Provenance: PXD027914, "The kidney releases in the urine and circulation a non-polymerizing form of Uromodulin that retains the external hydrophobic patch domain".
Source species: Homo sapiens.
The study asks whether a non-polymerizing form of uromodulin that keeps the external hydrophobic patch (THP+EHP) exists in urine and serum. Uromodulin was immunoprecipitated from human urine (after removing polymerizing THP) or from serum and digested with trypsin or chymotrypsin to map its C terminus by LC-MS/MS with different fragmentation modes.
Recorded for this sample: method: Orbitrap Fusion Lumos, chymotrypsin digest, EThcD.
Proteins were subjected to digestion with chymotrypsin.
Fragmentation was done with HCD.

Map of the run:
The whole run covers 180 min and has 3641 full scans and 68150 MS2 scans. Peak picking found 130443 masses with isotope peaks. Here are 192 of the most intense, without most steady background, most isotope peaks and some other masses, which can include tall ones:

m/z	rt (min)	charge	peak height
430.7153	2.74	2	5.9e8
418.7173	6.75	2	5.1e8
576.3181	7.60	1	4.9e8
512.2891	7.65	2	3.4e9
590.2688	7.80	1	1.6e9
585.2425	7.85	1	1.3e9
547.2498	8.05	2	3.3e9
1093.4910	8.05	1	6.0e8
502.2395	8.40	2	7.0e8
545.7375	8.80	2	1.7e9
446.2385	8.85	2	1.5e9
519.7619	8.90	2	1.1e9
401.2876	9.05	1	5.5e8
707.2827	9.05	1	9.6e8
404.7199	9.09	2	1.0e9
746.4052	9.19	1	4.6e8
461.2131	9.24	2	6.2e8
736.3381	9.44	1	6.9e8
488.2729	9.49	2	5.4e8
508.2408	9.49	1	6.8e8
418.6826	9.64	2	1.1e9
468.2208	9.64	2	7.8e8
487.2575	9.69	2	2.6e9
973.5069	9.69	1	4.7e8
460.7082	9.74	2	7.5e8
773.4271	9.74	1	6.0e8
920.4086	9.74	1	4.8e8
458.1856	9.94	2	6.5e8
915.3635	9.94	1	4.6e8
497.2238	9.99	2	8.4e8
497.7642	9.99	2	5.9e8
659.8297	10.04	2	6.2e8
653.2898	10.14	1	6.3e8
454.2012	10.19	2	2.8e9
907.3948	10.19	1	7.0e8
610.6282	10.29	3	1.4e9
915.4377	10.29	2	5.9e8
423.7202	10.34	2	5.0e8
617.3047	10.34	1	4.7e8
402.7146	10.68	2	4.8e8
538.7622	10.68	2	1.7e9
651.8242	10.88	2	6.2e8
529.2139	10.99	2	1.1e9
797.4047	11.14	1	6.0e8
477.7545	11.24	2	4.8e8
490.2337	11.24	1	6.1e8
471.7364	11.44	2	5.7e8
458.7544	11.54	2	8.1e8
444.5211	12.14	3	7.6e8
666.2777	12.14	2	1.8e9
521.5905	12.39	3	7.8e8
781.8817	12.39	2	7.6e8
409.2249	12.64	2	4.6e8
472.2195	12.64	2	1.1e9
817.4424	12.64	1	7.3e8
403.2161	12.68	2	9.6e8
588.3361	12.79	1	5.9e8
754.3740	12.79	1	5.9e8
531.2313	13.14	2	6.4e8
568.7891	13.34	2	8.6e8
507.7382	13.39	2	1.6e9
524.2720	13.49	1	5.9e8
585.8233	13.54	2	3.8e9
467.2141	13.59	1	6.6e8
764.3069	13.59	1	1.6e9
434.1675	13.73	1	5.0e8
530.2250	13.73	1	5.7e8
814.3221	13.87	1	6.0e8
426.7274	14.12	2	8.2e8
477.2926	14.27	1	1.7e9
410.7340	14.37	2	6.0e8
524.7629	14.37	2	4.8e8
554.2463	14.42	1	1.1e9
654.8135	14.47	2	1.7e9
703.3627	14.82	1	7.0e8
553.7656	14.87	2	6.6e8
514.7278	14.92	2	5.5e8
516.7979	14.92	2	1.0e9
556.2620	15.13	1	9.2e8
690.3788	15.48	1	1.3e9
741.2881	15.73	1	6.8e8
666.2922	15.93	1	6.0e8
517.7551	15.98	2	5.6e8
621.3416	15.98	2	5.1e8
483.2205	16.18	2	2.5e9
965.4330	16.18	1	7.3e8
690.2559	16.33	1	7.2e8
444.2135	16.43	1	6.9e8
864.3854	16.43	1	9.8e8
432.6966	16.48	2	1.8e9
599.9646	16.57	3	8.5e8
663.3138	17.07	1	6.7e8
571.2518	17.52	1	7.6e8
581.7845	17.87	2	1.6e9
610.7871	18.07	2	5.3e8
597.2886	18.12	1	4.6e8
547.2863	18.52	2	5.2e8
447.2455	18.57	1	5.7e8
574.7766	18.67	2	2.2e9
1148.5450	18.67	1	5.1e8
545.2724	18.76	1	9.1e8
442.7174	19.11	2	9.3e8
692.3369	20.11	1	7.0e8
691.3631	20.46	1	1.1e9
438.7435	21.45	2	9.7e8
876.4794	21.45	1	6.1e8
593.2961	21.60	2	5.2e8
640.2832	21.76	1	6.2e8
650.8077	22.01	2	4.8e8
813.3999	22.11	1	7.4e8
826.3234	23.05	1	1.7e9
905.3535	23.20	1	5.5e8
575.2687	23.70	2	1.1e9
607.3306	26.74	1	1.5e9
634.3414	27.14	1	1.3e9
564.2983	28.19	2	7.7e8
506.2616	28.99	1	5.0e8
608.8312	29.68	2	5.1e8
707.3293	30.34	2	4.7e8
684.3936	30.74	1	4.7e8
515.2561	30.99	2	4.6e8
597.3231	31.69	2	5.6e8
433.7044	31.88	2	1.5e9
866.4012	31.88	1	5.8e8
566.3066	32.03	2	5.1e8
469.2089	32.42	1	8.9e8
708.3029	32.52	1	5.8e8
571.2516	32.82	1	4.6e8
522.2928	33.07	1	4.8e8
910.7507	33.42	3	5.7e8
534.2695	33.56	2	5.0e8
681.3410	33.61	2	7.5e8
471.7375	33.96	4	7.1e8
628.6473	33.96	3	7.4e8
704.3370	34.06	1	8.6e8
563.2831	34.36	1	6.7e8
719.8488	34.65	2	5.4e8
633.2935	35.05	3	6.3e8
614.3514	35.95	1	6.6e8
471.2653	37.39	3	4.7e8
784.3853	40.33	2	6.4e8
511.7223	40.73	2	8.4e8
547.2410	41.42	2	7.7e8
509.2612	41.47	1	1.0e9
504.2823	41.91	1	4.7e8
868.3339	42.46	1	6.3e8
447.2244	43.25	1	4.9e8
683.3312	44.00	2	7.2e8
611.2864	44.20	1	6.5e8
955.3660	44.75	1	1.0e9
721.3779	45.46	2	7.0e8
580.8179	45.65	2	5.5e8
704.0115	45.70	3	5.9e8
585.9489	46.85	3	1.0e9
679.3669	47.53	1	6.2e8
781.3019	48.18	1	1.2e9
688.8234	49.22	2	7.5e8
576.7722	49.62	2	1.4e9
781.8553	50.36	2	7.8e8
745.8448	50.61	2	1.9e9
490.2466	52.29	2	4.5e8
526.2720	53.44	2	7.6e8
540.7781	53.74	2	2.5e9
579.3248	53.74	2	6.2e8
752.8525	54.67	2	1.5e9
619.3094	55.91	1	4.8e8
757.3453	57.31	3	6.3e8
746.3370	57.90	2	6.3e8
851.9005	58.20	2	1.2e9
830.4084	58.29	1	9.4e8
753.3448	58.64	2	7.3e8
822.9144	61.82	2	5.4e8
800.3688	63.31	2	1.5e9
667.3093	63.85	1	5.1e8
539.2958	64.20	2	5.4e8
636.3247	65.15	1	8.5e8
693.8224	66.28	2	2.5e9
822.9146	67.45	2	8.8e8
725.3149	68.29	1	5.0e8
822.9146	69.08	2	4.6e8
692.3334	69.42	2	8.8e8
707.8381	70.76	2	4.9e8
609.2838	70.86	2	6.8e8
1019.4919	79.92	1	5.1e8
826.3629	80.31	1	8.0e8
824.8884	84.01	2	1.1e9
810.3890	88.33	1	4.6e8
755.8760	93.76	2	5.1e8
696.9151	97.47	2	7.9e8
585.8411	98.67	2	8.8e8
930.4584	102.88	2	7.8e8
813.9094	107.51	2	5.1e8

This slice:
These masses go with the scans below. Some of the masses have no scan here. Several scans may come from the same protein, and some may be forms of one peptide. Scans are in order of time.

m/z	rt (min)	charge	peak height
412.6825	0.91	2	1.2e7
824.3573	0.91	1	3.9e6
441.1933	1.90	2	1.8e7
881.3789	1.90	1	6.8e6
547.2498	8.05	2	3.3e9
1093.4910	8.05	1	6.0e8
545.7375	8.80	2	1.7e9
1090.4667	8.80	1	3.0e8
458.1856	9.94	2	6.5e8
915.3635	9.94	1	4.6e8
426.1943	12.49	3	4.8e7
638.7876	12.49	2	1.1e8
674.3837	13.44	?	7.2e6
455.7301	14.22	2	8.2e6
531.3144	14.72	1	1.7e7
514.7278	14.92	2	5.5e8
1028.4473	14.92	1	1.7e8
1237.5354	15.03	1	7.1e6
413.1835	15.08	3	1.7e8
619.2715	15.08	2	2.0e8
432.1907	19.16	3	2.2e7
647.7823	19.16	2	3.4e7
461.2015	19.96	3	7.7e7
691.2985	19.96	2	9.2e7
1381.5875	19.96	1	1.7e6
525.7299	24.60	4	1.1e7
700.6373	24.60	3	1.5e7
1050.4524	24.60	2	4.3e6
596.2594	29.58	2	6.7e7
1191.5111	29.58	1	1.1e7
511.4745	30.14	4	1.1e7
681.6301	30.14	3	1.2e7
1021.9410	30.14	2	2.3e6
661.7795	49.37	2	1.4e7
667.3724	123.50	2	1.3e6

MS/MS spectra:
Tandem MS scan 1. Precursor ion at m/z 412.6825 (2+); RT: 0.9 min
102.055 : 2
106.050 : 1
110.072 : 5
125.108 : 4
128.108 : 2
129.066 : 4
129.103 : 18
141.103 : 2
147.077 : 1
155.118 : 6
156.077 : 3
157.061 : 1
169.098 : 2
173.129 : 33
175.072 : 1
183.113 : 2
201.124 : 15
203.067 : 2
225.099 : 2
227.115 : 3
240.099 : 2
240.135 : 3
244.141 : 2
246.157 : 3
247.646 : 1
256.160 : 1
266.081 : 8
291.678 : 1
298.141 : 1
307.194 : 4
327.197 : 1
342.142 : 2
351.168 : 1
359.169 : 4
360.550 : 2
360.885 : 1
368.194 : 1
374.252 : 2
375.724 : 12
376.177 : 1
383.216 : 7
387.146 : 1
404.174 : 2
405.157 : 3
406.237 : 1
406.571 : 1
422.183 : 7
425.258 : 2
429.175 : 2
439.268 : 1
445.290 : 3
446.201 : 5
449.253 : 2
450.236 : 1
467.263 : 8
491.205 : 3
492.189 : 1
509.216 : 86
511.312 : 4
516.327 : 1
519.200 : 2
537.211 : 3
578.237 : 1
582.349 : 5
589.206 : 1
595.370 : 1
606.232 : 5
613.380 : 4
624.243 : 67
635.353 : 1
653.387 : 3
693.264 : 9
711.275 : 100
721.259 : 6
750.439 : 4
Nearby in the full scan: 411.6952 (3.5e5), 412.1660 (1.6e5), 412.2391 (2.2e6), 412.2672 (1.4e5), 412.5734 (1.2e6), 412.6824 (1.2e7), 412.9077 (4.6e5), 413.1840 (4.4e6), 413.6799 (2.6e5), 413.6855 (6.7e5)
Fragment ions: y(1) +S (106.050), y(2) +C[Carbamidomethyl] (266.081), y(3) +R (422.183), y(4) +S (509.216), y(5) +D (624.243), y(6) +S (711.275), b(2) +LS (201.124), y(3)-NH3 (405.157), y(4)-H2O (491.205), y(4)-NH3 (492.189), y(5)-H2O (606.232), y(6)-H2O (693.264), b(2)-H2O (183.113), b(3)-H2O (298.141), a(2) (173.129), p-NH3^2+ (404.174), SD-CO internal (175.072), SD internal (203.067), SR internal (244.141), DSR internal (359.169), SDSR internal (446.201), DSRC[Carbamidomethyl] internal (519.200)
Possible peptides:
1. LSDSRC[Carbamidomethyl]S (confidence 99%)
Protein: Uromodulin (UMOD, P07911)

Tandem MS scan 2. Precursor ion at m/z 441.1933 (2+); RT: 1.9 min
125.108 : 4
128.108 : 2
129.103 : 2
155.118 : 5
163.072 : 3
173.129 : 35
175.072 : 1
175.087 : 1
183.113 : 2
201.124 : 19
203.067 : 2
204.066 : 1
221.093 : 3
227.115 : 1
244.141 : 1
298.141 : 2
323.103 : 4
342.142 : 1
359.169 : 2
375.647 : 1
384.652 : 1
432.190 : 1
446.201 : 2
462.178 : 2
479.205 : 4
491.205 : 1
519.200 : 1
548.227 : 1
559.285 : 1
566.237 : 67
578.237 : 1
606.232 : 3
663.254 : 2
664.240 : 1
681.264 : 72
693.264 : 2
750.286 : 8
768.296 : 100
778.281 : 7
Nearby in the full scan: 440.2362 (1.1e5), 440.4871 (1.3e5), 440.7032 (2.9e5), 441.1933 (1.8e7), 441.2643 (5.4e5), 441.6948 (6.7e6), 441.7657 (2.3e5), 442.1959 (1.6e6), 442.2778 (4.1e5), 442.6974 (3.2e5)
Compared with scan 1, the neutral mass is about 57.02 Da heavier. Recurring here: scan 1's b(2). Moved by the same mass: that scan's y(1) to 163.072 (y(2) here), y(2) to 323.103 (y(3) here), y(3) to 479.205 (y(4) here), y(4) to 566.237 (y(5) here), y(5) to 681.264 (y(6) here).
Fragment ions: y(2) +SG (163.072), y(3) +C[Carbamidomethyl] (323.103), y(4) +R (479.205), y(5) +S (566.237), y(6) +D (681.264), y(7) +S (768.296), y(7)^2+ (384.652), b(2) +LS (201.124), b(5) +DSR (559.285), y(4)-NH3 (462.178), y(5)-H2O (548.227), y(6)-H2O (663.254), y(6)-NH3 (664.240), y(7)-H2O (750.286), y(7)-H2O^2+ (375.647), b(2)-H2O (183.113), b(3)-H2O (298.141), a(2) (173.129), p-H2O^2+ (432.190), SD-CO internal (175.072), SD internal (203.067), SR internal (244.141), DSR internal (359.169), SDSR internal (446.201), SRC[Carbamidomethyl]S internal (491.205), DSRC[Carbamidomethyl] internal (519.200)
Possible peptides:
1. LSDSRC[Carbamidomethyl]SG (confidence 99%)
Protein: Uromodulin (UMOD, P07911)

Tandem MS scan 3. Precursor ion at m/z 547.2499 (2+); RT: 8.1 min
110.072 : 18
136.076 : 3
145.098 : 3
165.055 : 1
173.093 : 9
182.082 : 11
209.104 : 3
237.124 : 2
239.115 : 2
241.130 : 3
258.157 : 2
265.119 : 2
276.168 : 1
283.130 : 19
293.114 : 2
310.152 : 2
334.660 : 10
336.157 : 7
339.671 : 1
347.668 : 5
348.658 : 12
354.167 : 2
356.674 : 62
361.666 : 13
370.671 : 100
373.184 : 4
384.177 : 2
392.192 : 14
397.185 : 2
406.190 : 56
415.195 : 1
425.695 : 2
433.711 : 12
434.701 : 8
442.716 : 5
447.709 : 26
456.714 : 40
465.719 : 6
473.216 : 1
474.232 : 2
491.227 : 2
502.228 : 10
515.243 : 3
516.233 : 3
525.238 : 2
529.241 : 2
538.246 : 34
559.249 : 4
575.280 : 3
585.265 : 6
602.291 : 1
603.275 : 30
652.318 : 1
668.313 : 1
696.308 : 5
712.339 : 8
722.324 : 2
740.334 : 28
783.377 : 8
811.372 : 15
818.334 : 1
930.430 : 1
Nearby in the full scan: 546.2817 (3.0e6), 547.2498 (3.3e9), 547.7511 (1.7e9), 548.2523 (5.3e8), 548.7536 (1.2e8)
Fragment ions: y(1) +Y (182.082), y(2) +T (283.130), y(3) +A (354.167), y(4) +H (491.227), b(2) +TR (258.157), b(3) +N[Deamidated] (373.184), b(4) +E (502.228), b(5) +T (603.275), b(6) +H (740.334), b(6)^2+ (370.671), b(7) +A (811.372), b(7)^2+ (406.190), b(8)^2+ +T (456.714), y(2)-H2O (265.119), y(3)-H2O (336.157), y(4)-H2O (473.216), y(7)-H2O (818.334), b(2)-NH3 (241.130), b(5)-H2O (585.265), b(6)-H2O (722.324), b(6)-H2O^2+ (361.666), b(7)-H2O^2+ (397.185), b(8)-H2O^2+ (447.709), a(4) (474.232), a(5) (575.280), a(6) (712.339), a(7) (783.377), p-H2O^2+ (538.246), AT-CO internal (145.098), AT internal (173.093), HA internal (209.104), TH internal (239.115), THA internal (310.152), imm(H) (110.072), imm(Y) (136.076)
Possible peptides:
1. TRN[Deamidated]ETHATY (confidence 99%)
Protein: Uromodulin (UMOD, P07911)

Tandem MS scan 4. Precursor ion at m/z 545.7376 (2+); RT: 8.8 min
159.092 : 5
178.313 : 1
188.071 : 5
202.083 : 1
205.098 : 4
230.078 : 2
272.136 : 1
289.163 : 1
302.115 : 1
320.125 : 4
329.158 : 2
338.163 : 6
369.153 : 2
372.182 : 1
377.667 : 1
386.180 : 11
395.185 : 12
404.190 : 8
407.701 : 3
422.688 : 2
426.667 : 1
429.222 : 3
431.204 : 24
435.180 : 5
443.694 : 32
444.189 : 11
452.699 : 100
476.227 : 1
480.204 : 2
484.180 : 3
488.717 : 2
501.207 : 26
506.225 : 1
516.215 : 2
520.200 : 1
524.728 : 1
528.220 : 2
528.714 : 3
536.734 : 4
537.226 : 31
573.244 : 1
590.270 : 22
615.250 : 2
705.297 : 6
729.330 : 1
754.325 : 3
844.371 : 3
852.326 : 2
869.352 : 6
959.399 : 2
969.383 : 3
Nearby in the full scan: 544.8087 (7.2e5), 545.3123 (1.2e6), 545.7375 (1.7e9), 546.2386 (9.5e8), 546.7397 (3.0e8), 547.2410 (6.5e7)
Fragment ions: y(1) +W (205.098), y(2) +D (320.125), y(3) +R (476.227), y(4) +N (590.270), y(5) +D (705.297), y(6)^2+ +R (431.204), y(7)^2+ +D (488.717), b(2) +ND (230.078), b(3) +R (386.180), b(4) +D (501.207), b(5) +N (615.250), b(7)^2+ +RD (443.694), y(2)-H2O (302.115), y(4)-NH3 (573.244), y(6)-NH3 (844.371), y(6)-NH3^2+ (422.688), y(7)-NH3 (959.399), y(7)-NH3^2+ (480.204), b(3)-NH3 (369.153), b(4)-NH3 (484.180), b(6)-NH3 (754.325), b(6)-NH3^2+ (377.667), b(7)-NH3 (869.352), b(7)-NH3^2+ (435.180), a(2) (202.083), p-H2O^2+ (536.734), p-NH3^2+ (537.226), DR internal (272.136), imm(W) (159.092)
Possible peptides:
1. NDRDNRDW (confidence 99%)
Protein: Uromodulin (UMOD, P07911)

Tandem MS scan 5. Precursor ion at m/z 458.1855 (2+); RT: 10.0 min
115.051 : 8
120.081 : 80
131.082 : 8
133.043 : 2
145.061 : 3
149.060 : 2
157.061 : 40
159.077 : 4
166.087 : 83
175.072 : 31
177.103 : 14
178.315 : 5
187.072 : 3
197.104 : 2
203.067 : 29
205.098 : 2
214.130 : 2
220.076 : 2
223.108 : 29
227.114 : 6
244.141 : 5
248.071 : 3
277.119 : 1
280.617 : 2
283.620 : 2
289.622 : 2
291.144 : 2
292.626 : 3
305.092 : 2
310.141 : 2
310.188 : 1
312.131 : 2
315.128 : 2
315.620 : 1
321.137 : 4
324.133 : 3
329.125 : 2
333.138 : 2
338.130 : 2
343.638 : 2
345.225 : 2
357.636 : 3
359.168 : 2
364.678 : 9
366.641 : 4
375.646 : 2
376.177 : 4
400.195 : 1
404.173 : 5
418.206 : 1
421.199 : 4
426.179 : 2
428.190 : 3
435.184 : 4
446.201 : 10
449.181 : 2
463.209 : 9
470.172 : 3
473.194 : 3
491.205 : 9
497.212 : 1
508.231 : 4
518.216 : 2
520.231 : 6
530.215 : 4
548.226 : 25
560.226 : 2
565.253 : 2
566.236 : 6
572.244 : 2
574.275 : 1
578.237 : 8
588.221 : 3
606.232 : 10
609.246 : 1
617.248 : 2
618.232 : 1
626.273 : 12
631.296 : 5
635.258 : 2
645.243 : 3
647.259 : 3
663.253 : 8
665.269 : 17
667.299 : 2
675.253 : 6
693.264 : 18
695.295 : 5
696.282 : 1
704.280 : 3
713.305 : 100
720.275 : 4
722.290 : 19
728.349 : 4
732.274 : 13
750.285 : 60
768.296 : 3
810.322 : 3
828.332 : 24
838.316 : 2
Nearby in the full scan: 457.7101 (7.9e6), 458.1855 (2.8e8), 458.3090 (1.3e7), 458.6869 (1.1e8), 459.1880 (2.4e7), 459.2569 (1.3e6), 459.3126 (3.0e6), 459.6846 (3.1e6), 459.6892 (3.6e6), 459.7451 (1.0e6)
Fragment ions: y(1) +F (166.087), y(2) +G (223.108), y(3) +S (310.141), y(4) +C[Carbamidomethyl] (470.172), y(5) +R (626.273), y(6) +S (713.305), y(7) +D (828.332), b(2) +SD (203.067), b(4) +SR (446.201), b(5) +C[Carbamidomethyl] (606.232), b(6) +S (693.264), b(7) +G (750.285), b(7)^2+ (375.646), y(2)-H2O (205.098), y(5)-NH3 (609.246), y(6)-H2O (695.295), y(6)-NH3 (696.282), y(7)-H2O (810.322), b(4)-H2O (428.190), b(5)-H2O (588.221), b(6)-H2O (675.253), b(6)-H2O^2+ (338.130), b(7)-H2O (732.274), b(7)-H2O^2+ (366.641), a(2) (175.072), a(4) (418.206), a(5) (578.237), a(6) (665.269), a(7) (722.290), p-H2O^2+ (449.181), SG internal (145.061), C[Carbamidomethyl]S-CO internal (220.076), SR internal (244.141), C[Carbamidomethyl]S internal (248.071), C[Carbamidomethyl]SG internal (305.092), DSR internal (359.168), SRC[Carbamidomethyl] internal (404.173), SRC[Carbamidomethyl]S internal (491.205), imm(F) (120.081), imm(C(cam)) (133.043)
Possible peptides:
1. SDSRC[Carbamidomethyl]SGF (confidence 99%)
Protein: Uromodulin (UMOD, P07911)

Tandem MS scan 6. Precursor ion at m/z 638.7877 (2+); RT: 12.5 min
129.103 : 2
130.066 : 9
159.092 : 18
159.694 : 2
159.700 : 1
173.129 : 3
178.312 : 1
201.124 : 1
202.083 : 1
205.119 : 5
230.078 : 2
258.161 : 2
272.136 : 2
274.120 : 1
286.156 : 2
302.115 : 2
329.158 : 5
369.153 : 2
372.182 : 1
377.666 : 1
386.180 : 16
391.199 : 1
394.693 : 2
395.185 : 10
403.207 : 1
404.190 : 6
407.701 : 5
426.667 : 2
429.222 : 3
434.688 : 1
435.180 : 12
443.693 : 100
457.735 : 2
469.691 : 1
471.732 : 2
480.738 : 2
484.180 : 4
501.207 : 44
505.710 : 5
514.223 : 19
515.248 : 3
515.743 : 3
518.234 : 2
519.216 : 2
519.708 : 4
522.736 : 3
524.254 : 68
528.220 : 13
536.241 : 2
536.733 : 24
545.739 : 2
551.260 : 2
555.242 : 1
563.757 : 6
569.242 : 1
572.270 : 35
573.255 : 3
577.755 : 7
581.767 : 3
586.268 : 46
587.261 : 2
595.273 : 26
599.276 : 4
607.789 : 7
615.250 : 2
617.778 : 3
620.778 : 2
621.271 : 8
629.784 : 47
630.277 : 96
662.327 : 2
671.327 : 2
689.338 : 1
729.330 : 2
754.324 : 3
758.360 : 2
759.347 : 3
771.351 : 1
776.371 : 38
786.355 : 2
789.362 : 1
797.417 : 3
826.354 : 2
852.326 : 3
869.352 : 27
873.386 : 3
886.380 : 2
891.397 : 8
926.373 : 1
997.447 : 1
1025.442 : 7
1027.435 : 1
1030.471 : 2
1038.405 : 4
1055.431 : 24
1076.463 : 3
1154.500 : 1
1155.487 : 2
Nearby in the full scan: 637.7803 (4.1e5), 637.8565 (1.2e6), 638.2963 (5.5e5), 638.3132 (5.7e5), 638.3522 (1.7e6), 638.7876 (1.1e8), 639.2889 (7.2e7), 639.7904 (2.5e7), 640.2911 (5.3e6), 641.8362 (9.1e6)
Against scan 4, this peptide measures about 186.10 Da heavier. Shared peaks include that scan's b(2), b(3), b(4), b(5) and b(7)^2+. Shifted by that mass, divided by the ion's charge: that scan's y(1) to 391.199 (y(3) here), y(3) to 662.327 (y(5) here), y(4) to 776.371 (y(6) here), y(5) to 891.397 (y(7) here), y(6)^2+ to 524.254 (y(8)^2+ here).
Fragment ions: y(2) +VS (205.119), y(3) +W (391.199), y(5) +RD (662.327), y(6) +N (776.371), y(7) +D (891.397), y(8)^2+ +R (524.254), y(9)^2+ +D (581.767), b(2) +ND (230.078), b(3) +R (386.180), b(4) +D (501.207), b(5) +N (615.250), b(6) +R (771.351), b(7) +D (886.380), b(7)^2+ (443.693), b(8)^2+ +W (536.733), b(9)^2+ +V (586.268), y(6)-H2O (758.360), y(6)-NH3 (759.347), y(7)-H2O (873.386), y(8)-NH3 (1030.471), y(8)-H2O^2+ (515.248), y(8)-NH3^2+ (515.743), y(9)-NH3^2+ (573.255), b(3)-NH3 (369.153), b(4)-NH3 (484.180), b(6)-NH3 (754.324), b(6)-NH3^2+ (377.666), b(7)-NH3 (869.352), b(7)-H2O^2+ (434.688), b(7)-NH3^2+ (435.180), b(8)-NH3 (1055.431), b(8)-NH3^2+ (528.220), b(9)-NH3 (1154.500), b(9)-NH3^2+ (577.755), a(2) (202.083), p-H2O^2+ (629.784), p-NH3^2+ (630.277), WV-CO internal (258.161), DR internal (272.136), DW-CO internal (274.120), WV internal (286.156), DW internal (302.115), imm(W) (159.092)
Possible peptides:
1. NDRDNRDWVS (confidence 99%)
Protein: Uromodulin (UMOD, P07911)

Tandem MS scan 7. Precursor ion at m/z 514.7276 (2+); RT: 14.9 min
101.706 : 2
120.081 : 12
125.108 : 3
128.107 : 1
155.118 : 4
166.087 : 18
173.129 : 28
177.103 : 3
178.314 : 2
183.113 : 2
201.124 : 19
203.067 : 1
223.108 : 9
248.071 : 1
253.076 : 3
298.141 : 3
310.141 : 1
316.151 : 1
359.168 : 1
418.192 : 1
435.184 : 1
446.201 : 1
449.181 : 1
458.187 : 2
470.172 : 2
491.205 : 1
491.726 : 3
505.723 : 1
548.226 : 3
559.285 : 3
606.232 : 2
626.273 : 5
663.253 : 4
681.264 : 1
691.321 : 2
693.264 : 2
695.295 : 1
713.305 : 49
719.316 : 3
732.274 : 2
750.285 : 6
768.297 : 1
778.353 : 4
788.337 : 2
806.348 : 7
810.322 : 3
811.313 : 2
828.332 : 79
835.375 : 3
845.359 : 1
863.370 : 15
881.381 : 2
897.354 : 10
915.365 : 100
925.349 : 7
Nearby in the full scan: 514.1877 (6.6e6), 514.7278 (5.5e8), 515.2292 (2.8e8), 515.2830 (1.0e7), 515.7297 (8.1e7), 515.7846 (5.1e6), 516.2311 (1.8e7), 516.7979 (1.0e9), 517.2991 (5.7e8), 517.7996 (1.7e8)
Against scan 5, this peptide measures about 113.08 Da heavier. Recurring here: that scan's y(1), y(2), y(3), y(4), y(5), y(6) and y(7). Moved by the same mass: scan 5's b(2) to 316.151 (b(3) here), b(4) to 559.285 (b(5) here), b(5) to 719.316 (b(6) here), b(6) to 806.348 (b(7) here), b(7) to 863.370 (b(8) here).
Fragment ions: y(1) +F (166.087), y(2) +G (223.108), y(3) +S (310.141), y(4) +C[Carbamidomethyl] (470.172), y(5) +R (626.273), y(6) +S (713.305), y(7) +D (828.332), y(8) +S (915.365), y(8)^2+ (458.187), b(2) +LS (201.124), b(3) +D (316.151), b(5) +SR (559.285), b(6) +C[Carbamidomethyl] (719.316), b(7) +S (806.348), b(8) +G (863.370), y(6)-H2O (695.295), y(7)-H2O (810.322), y(7)-NH3 (811.313), y(8)-H2O (897.354), y(8)-H2O^2+ (449.181), b(2)-H2O (183.113), b(3)-H2O (298.141), b(7)-H2O (788.337), b(8)-H2O (845.359), a(2) (173.129), a(6) (691.321), a(7) (778.353), a(8) (835.375), p-H2O^2+ (505.723), SD internal (203.067), C[Carbamidomethyl]S internal (248.071), DSR internal (359.168), SDSR internal (446.201), SRC[Carbamidomethyl]S internal (491.205), imm(F) (120.081)
Possible peptides:
1. LSDSRC[Carbamidomethyl]SGF (confidence 99%)
Protein: Uromodulin (UMOD, P07911)

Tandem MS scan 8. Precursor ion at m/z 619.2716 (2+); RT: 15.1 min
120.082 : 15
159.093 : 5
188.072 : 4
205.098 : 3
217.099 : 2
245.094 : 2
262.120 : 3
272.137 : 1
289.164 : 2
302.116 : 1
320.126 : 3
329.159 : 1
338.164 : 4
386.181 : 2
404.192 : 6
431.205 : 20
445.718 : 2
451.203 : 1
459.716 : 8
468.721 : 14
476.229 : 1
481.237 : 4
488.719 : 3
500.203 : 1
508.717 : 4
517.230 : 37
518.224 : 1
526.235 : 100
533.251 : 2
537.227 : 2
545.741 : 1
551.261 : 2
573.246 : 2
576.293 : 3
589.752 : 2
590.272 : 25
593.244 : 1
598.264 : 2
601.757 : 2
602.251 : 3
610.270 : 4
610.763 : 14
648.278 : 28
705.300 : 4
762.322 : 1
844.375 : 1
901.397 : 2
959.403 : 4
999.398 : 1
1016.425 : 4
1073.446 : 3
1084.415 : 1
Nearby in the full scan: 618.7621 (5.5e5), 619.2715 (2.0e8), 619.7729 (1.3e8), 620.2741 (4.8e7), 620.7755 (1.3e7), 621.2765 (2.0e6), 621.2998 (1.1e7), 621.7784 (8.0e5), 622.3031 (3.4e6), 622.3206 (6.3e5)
Compared with scan 4, this peptide measures about 147.07 Da heavier. Shared peaks include scan 4's y(1), y(2), y(3), y(4), y(5), y(6)^2+ and y(7)^2+. Moved by the same mass, divided by the ion's charge: that scan's b(3) to 533.251 (b(4) here), b(4) to 648.278 (b(5) here), b(5) to 762.322 (b(6) here), b(7)^2+ to 517.230 (b(8)^2+ here).
Fragment ions: y(1) +W (205.098), y(2) +D (320.126), y(3) +R (476.229), y(4) +N (590.272), y(5) +D (705.300), y(6)^2+ +R (431.205), y(7)^2+ +D (488.719), y(8)^2+ +N (545.741), b(2) +FN (262.120), b(4) +DR (533.251), b(5) +D (648.278), b(6) +N (762.322), b(7)^2+ +R (459.716), b(8)^2+ +D (517.230), y(2)-H2O (302.116), y(4)-NH3 (573.246), y(6)-NH3 (844.375), y(7)-NH3 (959.403), y(8)-NH3 (1073.446), y(8)-NH3^2+ (537.227), b(2)-NH3 (245.094), b(7)-NH3 (901.397), b(7)-NH3^2+ (451.203), b(8)-NH3 (1016.425), b(8)-NH3^2+ (508.717), p-H2O^2+ (610.270), p-NH3^2+ (610.763), DR internal (272.137), NDR internal (386.181), imm(F) (120.082), imm(W) (159.093)
Possible peptides:
1. FNDRDNRDW (confidence 99%)
Protein: Uromodulin (UMOD, P07911)

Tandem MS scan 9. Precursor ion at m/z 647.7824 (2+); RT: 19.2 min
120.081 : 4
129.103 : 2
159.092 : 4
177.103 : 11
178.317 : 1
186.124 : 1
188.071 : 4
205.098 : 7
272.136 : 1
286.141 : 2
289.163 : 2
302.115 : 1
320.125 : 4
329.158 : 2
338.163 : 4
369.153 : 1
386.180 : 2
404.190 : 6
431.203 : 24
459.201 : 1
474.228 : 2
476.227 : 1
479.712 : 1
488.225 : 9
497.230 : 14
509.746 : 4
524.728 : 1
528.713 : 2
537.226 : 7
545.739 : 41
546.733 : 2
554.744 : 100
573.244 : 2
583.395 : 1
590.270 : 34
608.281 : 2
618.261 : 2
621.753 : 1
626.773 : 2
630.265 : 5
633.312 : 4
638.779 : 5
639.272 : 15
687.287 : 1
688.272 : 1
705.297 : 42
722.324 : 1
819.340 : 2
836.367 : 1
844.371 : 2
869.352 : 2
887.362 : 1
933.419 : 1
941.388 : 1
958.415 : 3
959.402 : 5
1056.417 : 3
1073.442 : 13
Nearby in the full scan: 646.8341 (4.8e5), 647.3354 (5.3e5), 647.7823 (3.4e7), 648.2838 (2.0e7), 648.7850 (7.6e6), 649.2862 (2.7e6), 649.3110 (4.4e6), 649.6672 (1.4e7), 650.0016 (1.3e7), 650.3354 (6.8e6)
Compared with scan 8, the neutral mass is about 57.02 Da heavier. Recurring here: scan 8's y(2), y(3) and y(6)^2+. Shifted by that mass, divided by the ion's charge: scan 8's b(4) to 590.270 (b(5) here), b(5) to 705.297 (b(6) here), b(6) to 819.340 (b(7) here), b(7)^2+ to 488.225 (b(8)^2+ here), b(8)^2+ to 545.739 (b(9)^2+ here).
Fragment ions: y(2) +DW (320.125), y(3) +R (476.227), y(6)^2+ +RDN (431.203), b(2) +GF (205.098), b(5) +NDR (590.270), b(6) +D (705.297), b(7) +N (819.340), b(8)^2+ +R (488.225), b(9)^2+ +D (545.739), y(3)-NH3 (459.201), y(6)-NH3 (844.371), y(7)-NH3 (959.402), b(3)-NH3 (302.115), b(5)-NH3 (573.244), b(6)-H2O (687.287), b(6)-NH3 (688.272), b(8)-NH3 (958.415), b(8)-NH3^2+ (479.712), b(9)-NH3 (1073.442), b(9)-NH3^2+ (537.226), a(2) (177.103), p-H2O^2+ (638.779), p-NH3^2+ (639.272), DR internal (272.136), NDR internal (386.180), imm(F) (120.081), imm(W) (159.092)
Possible peptides:
1. GFNDRDNRDW (confidence 99%)
Protein: Uromodulin (UMOD, P07911)

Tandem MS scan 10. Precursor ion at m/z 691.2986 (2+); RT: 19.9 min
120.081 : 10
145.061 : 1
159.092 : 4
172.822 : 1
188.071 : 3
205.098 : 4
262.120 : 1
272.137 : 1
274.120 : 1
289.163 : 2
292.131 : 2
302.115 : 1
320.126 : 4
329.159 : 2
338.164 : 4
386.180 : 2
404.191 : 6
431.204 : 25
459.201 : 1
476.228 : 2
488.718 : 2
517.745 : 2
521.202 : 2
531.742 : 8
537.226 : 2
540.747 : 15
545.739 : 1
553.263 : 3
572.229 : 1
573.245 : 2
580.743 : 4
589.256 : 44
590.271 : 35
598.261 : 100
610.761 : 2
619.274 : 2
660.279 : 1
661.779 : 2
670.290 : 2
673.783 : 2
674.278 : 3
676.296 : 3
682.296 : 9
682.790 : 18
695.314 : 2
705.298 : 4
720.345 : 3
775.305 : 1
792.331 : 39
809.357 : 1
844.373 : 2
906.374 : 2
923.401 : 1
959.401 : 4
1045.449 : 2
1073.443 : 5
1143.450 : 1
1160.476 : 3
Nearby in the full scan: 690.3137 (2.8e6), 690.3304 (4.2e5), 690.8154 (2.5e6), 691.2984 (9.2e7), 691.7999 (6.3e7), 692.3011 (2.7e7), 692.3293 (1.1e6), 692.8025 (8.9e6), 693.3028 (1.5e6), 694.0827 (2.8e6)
Compared with scan 9, the neutral mass is about 87.03 Da heavier. Recurring here: scan 9's y(2), y(3) and y(6)^2+. Shifted by that mass, divided by the ion's charge: that scan's b(2) to 292.131 (b(3) here), b(6) to 792.331 (b(7) here), b(7) to 906.374 (b(8) here), b(8)^2+ to 531.742 (b(9)^2+ here), b(9)^2+ to 589.256 (b(10)^2+ here).
Fragment ions: y(1) +W (205.098), y(2) +D (320.126), y(3) +R (476.228), y(4) +N (590.271), y(5) +D (705.298), y(6)^2+ +R (431.204), y(7)^2+ +D (488.718), y(8)^2+ +N (545.739), y(9)^2+ +F (619.274), b(2) +SG (145.061), b(3) +F (292.131), b(5) +ND (521.202), b(7) +RD (792.331), b(8) +N (906.374), b(9)^2+ +R (531.742), b(10)^2+ +D (589.256), y(2)-H2O (302.115), y(3)-NH3 (459.201), y(4)-NH3 (573.245), y(6)-NH3 (844.373), y(7)-NH3 (959.401), y(8)-NH3 (1073.443), y(8)-NH3^2+ (537.226), y(9)-NH3^2+ (610.761), b(3)-H2O (274.120), b(6)-NH3 (660.279), b(7)-NH3 (775.305), b(9)-NH3 (1045.449), b(10)-NH3 (1160.476), b(10)-NH3^2+ (580.743), p-H2O^2+ (682.296), p-NH3^2+ (682.790), FN internal (262.120), DR internal (272.137), NDR internal (386.180), imm(F) (120.081), imm(W) (159.092)
Possible peptides:
1. SGFNDRDNRDW (confidence 99%)
Protein: Uromodulin (UMOD, P07911)

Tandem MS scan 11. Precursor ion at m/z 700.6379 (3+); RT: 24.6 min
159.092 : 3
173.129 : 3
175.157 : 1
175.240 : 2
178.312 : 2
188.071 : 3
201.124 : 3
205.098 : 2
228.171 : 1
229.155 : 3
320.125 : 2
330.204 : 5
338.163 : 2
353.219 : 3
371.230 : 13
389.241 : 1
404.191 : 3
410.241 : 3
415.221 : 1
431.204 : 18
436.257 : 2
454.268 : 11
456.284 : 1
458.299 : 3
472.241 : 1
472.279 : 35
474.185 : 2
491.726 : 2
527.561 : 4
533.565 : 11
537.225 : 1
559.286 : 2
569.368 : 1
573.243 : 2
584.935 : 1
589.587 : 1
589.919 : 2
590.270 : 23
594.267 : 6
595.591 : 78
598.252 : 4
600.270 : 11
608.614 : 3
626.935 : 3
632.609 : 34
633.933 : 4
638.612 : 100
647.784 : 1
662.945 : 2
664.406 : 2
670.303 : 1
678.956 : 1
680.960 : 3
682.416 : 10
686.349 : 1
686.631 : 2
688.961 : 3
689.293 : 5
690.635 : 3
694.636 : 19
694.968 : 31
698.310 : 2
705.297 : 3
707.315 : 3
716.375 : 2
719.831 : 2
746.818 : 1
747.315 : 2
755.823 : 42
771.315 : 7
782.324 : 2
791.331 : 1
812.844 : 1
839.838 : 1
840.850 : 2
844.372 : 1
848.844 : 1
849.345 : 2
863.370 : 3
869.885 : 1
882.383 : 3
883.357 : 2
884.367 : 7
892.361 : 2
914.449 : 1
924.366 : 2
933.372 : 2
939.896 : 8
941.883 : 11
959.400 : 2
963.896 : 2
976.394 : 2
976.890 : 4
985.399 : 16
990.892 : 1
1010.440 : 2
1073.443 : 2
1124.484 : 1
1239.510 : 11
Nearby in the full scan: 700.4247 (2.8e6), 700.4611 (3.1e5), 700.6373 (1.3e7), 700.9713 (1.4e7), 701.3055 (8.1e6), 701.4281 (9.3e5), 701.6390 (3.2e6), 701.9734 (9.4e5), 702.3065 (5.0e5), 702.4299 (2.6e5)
Compared with scan 10, the neutral mass is about 718.31 Da heavier. Shared peaks include that scan's y(1), y(2), y(4), y(5) and y(6)^2+. Shifted by that mass: scan 10's b(2) to 863.370 (b(8) here), b(3) to 1010.440 (b(9) here), b(5) to 1239.510 (b(11) here).
Fragment ions: y(1) +W (205.098), y(2) +D (320.125), y(4) +NR (590.270), y(5) +D (705.297), y(6)^2+ +R (431.204), y(10)^2+ (647.784), y(12)^2+ +C[Carbamidomethyl]S (771.315), y(14)^3+ +SR (595.591), y(15)^3+ +D (633.933), y(16)^3+ +S (662.945), b(2) +LS (201.124), b(5) +DSR (559.286), b(8) +C[Carbamidomethyl]SG (863.370), b(9) +F (1010.440), b(10) +N (1124.484), b(11) +D (1239.510), b(12)^2+ +R (698.310), b(13)^2+ +D (755.823), b(14)^2+ +N (812.844), y(4)-NH3 (573.243), y(6)-NH3 (844.372), y(7)-NH3 (959.400), y(8)-NH3 (1073.443), y(8)-NH3^2+ (537.225), y(13)-NH3^2+ (840.850), y(14)-NH3^2+ (884.367), y(15)-NH3^2+ (941.883), y(16)-NH3^2+ (985.399), b(13)-H2O^2+ (746.818), b(13)-NH3^2+ (747.315), b(15)-NH3^2+ (882.383), b(16)-NH3^2+ (939.896), a(2) (173.129), p-H2O^3+ (694.636), p-NH3^3+ (694.968), imm(W) (159.092)
Possible peptides:
1. LSDSRC[Carbamidomethyl]SGFNDRDNRDW (confidence 99%)
Protein: Uromodulin (UMOD, P07911)

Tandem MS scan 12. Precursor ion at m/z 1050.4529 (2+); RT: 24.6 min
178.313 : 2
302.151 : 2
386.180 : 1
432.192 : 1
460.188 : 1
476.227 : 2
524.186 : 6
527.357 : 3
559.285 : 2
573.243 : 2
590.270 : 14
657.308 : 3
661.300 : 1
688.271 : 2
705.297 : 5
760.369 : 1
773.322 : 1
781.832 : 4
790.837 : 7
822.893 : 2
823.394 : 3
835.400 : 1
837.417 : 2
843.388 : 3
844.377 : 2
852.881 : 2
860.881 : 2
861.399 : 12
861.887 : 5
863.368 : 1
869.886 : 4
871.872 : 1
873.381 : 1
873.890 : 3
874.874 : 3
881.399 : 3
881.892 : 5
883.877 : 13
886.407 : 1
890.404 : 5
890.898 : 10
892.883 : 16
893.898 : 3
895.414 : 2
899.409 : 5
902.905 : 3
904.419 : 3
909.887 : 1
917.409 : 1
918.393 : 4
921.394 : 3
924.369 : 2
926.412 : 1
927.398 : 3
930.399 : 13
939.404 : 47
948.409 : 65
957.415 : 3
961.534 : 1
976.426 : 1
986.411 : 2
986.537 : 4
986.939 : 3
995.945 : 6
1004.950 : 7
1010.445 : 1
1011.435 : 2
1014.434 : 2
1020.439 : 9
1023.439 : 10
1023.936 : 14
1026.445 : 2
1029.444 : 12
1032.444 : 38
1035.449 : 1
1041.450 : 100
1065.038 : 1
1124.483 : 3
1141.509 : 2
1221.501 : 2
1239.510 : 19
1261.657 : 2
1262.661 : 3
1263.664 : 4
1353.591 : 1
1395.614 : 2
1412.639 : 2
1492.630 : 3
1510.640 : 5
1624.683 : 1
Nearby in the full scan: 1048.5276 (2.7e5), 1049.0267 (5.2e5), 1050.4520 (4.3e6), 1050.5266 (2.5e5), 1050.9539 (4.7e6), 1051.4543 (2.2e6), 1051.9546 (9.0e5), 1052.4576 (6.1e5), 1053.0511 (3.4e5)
The same neutral mass as scan 11, at another charge and at about the same time. Shared peaks include that scan's b(5), b(8), b(9), b(10), b(11), y(4) and y(5).
Fragment ions: y(3) +RDW (476.227), y(4) +N (590.270), y(5) +D (705.297), y(6) +R (861.399), y(7) +D (976.426), y(14)^2+ (892.883), b(5) (559.285), b(8) +C[Carbamidomethyl]SG (863.368), b(8)^2+ (432.192), b(9) +F (1010.445), b(10) +N (1124.483), b(11) +D (1239.510), b(12) +R (1395.614), b(13) +D (1510.640), b(14) +N (1624.683), b(15)^2+ +R (890.898), b(16)^2+ +D (948.409), y(4)-NH3 (573.243), y(5)-NH3 (688.271), y(6)-H2O (843.388), y(6)-NH3 (844.377), y(14)-H2O^2+ (883.877), b(11)-H2O (1221.501), b(13)-H2O (1492.630), b(15)-H2O^2+ (881.892), b(16)-H2O^2+ (939.404), p-H2O^2+ (1041.450), NDR internal (386.180)
Possible peptides:
1. LSDSRC[Carbamidomethyl]SGFNDRDNRDW (confidence 99%)
Protein: Uromodulin (UMOD, P07911)

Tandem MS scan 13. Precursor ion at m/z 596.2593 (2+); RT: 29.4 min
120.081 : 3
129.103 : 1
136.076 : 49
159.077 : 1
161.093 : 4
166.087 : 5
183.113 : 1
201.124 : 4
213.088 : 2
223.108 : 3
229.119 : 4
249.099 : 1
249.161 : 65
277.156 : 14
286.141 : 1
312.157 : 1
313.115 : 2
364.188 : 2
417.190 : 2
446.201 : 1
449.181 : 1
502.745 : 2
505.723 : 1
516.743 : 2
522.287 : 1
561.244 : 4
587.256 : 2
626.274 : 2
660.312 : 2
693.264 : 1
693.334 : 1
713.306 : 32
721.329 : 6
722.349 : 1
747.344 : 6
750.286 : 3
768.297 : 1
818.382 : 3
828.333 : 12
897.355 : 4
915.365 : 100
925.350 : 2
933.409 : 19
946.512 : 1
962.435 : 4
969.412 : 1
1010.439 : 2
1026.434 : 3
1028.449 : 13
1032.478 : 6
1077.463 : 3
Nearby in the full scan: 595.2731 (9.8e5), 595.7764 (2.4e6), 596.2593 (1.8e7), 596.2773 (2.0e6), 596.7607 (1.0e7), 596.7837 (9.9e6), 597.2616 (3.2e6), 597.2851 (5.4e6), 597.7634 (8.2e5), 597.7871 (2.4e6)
Relative to scan 7, this peptide measures about 163.06 Da heavier. The peaks in common include scan 7's y(1), y(2), y(5), y(6), y(7) and y(8). Shifted by that mass: scan 7's b(2) to 364.188 (b(3) here), b(5) to 722.349 (b(6) here), b(7) to 969.412 (b(8) here), b(8) to 1026.434 (b(9) here).
Fragment ions: y(1) +F (166.087), y(2) +G (223.108), y(5) +RC[Carbamidomethyl]S (626.274), y(6) +S (713.306), y(7) +D (828.333), y(8) +S (915.365), y(9) +L (1028.449), b(2) +YL (277.156), b(3) +S (364.188), b(6) +DSR (722.349), b(8) +C[Carbamidomethyl]S (969.412), b(9) +G (1026.434), y(8)-H2O (897.355), y(8)-H2O^2+ (449.181), y(9)-H2O (1010.439), y(9)-H2O^2+ (505.723), a(2) (249.161), p-H2O^2+ (587.256), LS-H2O internal (183.113), LS internal (201.124), SDSR internal (446.201), imm(F) (120.081), imm(Y) (136.076)
Possible peptides:
1. YLSDSRC[Carbamidomethyl]SGF (confidence 99%)
Protein: Uromodulin (UMOD, P07911)

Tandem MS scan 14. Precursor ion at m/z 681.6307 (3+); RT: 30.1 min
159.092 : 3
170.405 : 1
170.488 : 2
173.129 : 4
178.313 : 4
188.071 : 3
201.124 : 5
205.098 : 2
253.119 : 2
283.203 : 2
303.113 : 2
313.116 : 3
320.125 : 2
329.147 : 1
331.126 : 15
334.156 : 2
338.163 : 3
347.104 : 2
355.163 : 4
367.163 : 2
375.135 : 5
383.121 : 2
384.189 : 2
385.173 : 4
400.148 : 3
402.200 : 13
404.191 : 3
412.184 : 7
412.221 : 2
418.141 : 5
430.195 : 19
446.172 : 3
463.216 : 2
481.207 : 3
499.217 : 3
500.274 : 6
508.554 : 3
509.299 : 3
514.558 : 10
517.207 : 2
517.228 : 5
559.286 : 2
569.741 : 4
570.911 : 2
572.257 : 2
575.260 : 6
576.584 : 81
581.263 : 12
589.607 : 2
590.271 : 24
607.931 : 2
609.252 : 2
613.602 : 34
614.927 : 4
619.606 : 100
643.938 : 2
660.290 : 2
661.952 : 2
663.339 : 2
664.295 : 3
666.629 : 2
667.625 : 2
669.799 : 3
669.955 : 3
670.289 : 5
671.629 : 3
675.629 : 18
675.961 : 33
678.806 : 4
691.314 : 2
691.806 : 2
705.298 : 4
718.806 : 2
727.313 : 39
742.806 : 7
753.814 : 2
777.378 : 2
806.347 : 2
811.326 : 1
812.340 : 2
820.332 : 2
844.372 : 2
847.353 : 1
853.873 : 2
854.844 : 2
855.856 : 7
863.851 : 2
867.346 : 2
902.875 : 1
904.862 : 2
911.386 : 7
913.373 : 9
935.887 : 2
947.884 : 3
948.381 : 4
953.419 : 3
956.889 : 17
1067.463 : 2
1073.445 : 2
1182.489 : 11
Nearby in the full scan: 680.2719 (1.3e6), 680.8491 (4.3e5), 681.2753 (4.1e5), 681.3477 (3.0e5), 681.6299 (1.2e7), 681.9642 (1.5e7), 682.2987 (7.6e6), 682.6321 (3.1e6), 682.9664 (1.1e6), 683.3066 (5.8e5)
Against scan 12, the neutral mass is about 57.02 Da lighter. The peaks in common include that scan's b(5), y(4) and y(5). Moved by the same mass: that scan's b(8) to 806.347, b(9) to 953.419, b(10) to 1067.463, b(11) to 1182.489.
Fragment ions: y(1) +W (205.098), y(2) +D (320.125), y(4) +NR (590.271), y(5) +D (705.298), y(12)^2+ (742.806), y(14)^3+ +SR (576.584), y(15)^3+ +D (614.927), y(16)^3+ +S (643.938), b(2) +LS (201.124), b(5) +DSR (559.286), b(8) +CSG (806.347), b(9) +F (953.419), b(10) +N (1067.463), b(11) +D (1182.489), b(12)^2+ +R (669.799), b(13)^2+ +D (727.313), y(4)-H2O (572.257), y(6)-NH3 (844.372), y(8)-NH3 (1073.445), y(13)-NH3^2+ (812.340), y(14)-NH3^2+ (855.856), y(15)-NH3^2+ (913.373), y(16)-NH3^2+ (956.889), b(4)-H2O (385.173), b(13)-NH3^2+ (718.806), b(15)-NH3^2+ (853.873), b(16)-NH3^2+ (911.386), a(2) (173.129), p-H2O^3+ (675.629), p-NH3^3+ (675.961), imm(W) (159.092)
Possible peptides:
1. LSDSRCSGFNDRDNRDW (confidence 99%)
Protein: Uromodulin (UMOD, P07911)

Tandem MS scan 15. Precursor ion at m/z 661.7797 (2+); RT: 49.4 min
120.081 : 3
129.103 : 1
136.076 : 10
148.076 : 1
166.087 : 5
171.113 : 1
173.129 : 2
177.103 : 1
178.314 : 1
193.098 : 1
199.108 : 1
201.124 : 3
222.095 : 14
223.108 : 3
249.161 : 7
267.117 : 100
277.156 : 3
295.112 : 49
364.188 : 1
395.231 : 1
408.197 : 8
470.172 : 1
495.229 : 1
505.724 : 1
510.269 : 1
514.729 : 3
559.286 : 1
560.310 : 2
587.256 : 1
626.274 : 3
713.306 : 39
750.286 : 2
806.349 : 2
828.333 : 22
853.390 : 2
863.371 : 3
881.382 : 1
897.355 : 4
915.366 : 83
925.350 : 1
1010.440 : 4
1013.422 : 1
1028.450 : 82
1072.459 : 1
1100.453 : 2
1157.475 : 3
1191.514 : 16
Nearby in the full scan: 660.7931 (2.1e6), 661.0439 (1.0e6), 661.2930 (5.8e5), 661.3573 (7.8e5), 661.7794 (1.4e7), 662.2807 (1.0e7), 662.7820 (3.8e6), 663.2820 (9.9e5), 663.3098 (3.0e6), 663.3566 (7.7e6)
Compared with scan 13, the neutral mass is about 131.04 Da heavier. The peaks in common include that scan's y(1), y(2), y(5), y(6), y(7), y(8) and y(9). Moved by the same mass: that scan's b(2) to 408.197 (b(3) here), b(3) to 495.229 (b(4) here), b(6) to 853.390 (b(7) here), b(8) to 1100.453 (b(9) here), b(9) to 1157.475 (b(10) here).
Fragment ions: y(1) +F (166.087), y(2) +G (223.108), y(4) +C[Carbamidomethyl]S (470.172), y(5) +R (626.274), y(6) +S (713.306), y(7) +D (828.333), y(8) +S (915.366), y(9) +L (1028.450), y(9)^2+ (514.729), y(10) +Y (1191.514), b(2) +MY (295.112), b(3) +L (408.197), b(4) +S (495.229), b(7) +DSR (853.390), b(8) +C[Carbamidomethyl] (1013.422), b(9) +S (1100.453), b(10) +G (1157.475), y(1)-H2O (148.076), y(8)-H2O (897.355), y(9)-H2O (1010.440), y(9)-H2O^2+ (505.724), y(10)-H2O^2+ (587.256), a(2) (267.117), a(9) (1072.459), LS-CO internal (173.129), LS internal (201.124), YL-CO internal (249.161), YL internal (277.156), YLS internal (364.188), imm(F) (120.081), imm(Y) (136.076)
Possible peptides:
1. MYLSDSRC[Carbamidomethyl]SGF (confidence 99%)
Protein: Uromodulin (UMOD, P07911)

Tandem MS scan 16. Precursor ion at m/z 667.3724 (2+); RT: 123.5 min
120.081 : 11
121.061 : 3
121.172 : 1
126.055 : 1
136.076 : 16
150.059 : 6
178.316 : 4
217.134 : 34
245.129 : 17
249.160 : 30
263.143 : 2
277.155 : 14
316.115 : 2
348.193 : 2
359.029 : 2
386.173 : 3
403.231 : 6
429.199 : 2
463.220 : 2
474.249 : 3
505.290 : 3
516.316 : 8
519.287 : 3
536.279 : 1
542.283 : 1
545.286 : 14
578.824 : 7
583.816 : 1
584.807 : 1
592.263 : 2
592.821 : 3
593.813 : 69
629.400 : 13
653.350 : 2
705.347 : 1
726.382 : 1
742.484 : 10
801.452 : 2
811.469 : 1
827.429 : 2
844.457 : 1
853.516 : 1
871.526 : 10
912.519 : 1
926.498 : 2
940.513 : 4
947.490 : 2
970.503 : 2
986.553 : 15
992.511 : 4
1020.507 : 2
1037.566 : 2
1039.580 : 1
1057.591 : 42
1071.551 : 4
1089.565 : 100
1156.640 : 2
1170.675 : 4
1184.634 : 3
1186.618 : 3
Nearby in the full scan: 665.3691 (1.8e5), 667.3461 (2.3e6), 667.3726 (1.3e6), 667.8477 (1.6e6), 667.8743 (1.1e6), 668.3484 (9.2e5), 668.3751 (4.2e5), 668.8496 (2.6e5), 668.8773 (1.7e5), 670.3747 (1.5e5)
Fragment ions: y(3) +RDL (403.231), y(4) +I (516.316), y(5) +I (629.400), y(6) +I (742.484), y(7) +E (871.526), y(8) +D (986.553), y(9) +A (1057.591), y(10) +L (1170.675), b(2) +YL (277.155), b(3) +A (348.193), b(4) +D (463.220), b(5) +E (592.263), b(6) +I (705.347), y(7)-H2O (853.516), y(9)-H2O (1039.580), b(10)-H2O (1184.634), b(10)-H2O^2+ (592.821), a(2) (249.160), ADE internal (316.115), LADE internal (429.199), imm(Y) (136.076)
Possible peptides:
1. YLADEIIIRDL (confidence 99%)
Protein: Uromodulin (UMOD, P07911)

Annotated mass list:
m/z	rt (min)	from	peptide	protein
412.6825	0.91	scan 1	LSDSRC[Carbamidomethyl]S	UMOD
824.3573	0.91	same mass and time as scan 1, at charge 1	LSDSRC[Carbamidomethyl]S	UMOD
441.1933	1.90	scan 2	LSDSRC[Carbamidomethyl]SG	UMOD
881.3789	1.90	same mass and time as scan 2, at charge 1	LSDSRC[Carbamidomethyl]SG	UMOD
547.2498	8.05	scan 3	TRN[Deamidated]ETHATY	UMOD
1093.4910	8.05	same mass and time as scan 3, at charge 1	TRN[Deamidated]ETHATY	UMOD
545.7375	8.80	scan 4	NDRDNRDW	UMOD
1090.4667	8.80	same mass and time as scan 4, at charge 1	NDRDNRDW	UMOD
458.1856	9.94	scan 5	SDSRC[Carbamidomethyl]SGF	UMOD
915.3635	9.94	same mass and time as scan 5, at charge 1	SDSRC[Carbamidomethyl]SGF	UMOD
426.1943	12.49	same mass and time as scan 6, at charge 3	NDRDNRDWVS	UMOD
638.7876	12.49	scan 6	NDRDNRDWVS	UMOD
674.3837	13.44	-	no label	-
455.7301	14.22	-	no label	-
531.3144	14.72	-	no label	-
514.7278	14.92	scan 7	LSDSRC[Carbamidomethyl]SGF	UMOD
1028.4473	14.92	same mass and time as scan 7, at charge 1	LSDSRC[Carbamidomethyl]SGF	UMOD
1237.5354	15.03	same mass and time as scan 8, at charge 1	FNDRDNRDW	UMOD
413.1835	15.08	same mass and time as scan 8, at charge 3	FNDRDNRDW	UMOD
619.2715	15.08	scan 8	FNDRDNRDW	UMOD
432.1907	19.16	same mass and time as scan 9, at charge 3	GFNDRDNRDW	UMOD
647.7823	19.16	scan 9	GFNDRDNRDW	UMOD
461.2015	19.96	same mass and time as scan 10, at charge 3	SGFNDRDNRDW	UMOD
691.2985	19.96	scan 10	SGFNDRDNRDW	UMOD
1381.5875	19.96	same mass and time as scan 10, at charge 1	SGFNDRDNRDW	UMOD
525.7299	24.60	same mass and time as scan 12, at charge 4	LSDSRC[Carbamidomethyl]SGFNDRDNRDW	UMOD
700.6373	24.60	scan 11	LSDSRC[Carbamidomethyl]SGFNDRDNRDW	UMOD
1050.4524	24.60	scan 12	LSDSRC[Carbamidomethyl]SGFNDRDNRDW	UMOD
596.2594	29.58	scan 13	YLSDSRC[Carbamidomethyl]SGF	UMOD
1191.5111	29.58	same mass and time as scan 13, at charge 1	YLSDSRC[Carbamidomethyl]SGF	UMOD
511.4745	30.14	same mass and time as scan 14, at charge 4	LSDSRCSGFNDRDNRDW	UMOD
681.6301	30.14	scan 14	LSDSRCSGFNDRDNRDW	UMOD
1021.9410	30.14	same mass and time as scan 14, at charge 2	LSDSRCSGFNDRDNRDW	UMOD
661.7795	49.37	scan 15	MYLSDSRC[Carbamidomethyl]SGF	UMOD
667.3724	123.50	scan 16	YLADEIIIRDL	UMOD

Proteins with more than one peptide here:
- Scans 1, 2, 3, 4, 5, 6, 7, 8, 9, 10, 11, 12, 13, 14, 15 and 16: 14 peptides of Uromodulin (UMOD, P07911). These scans cover residues 359-379, 394-402 and 407-417 of its 640 residues.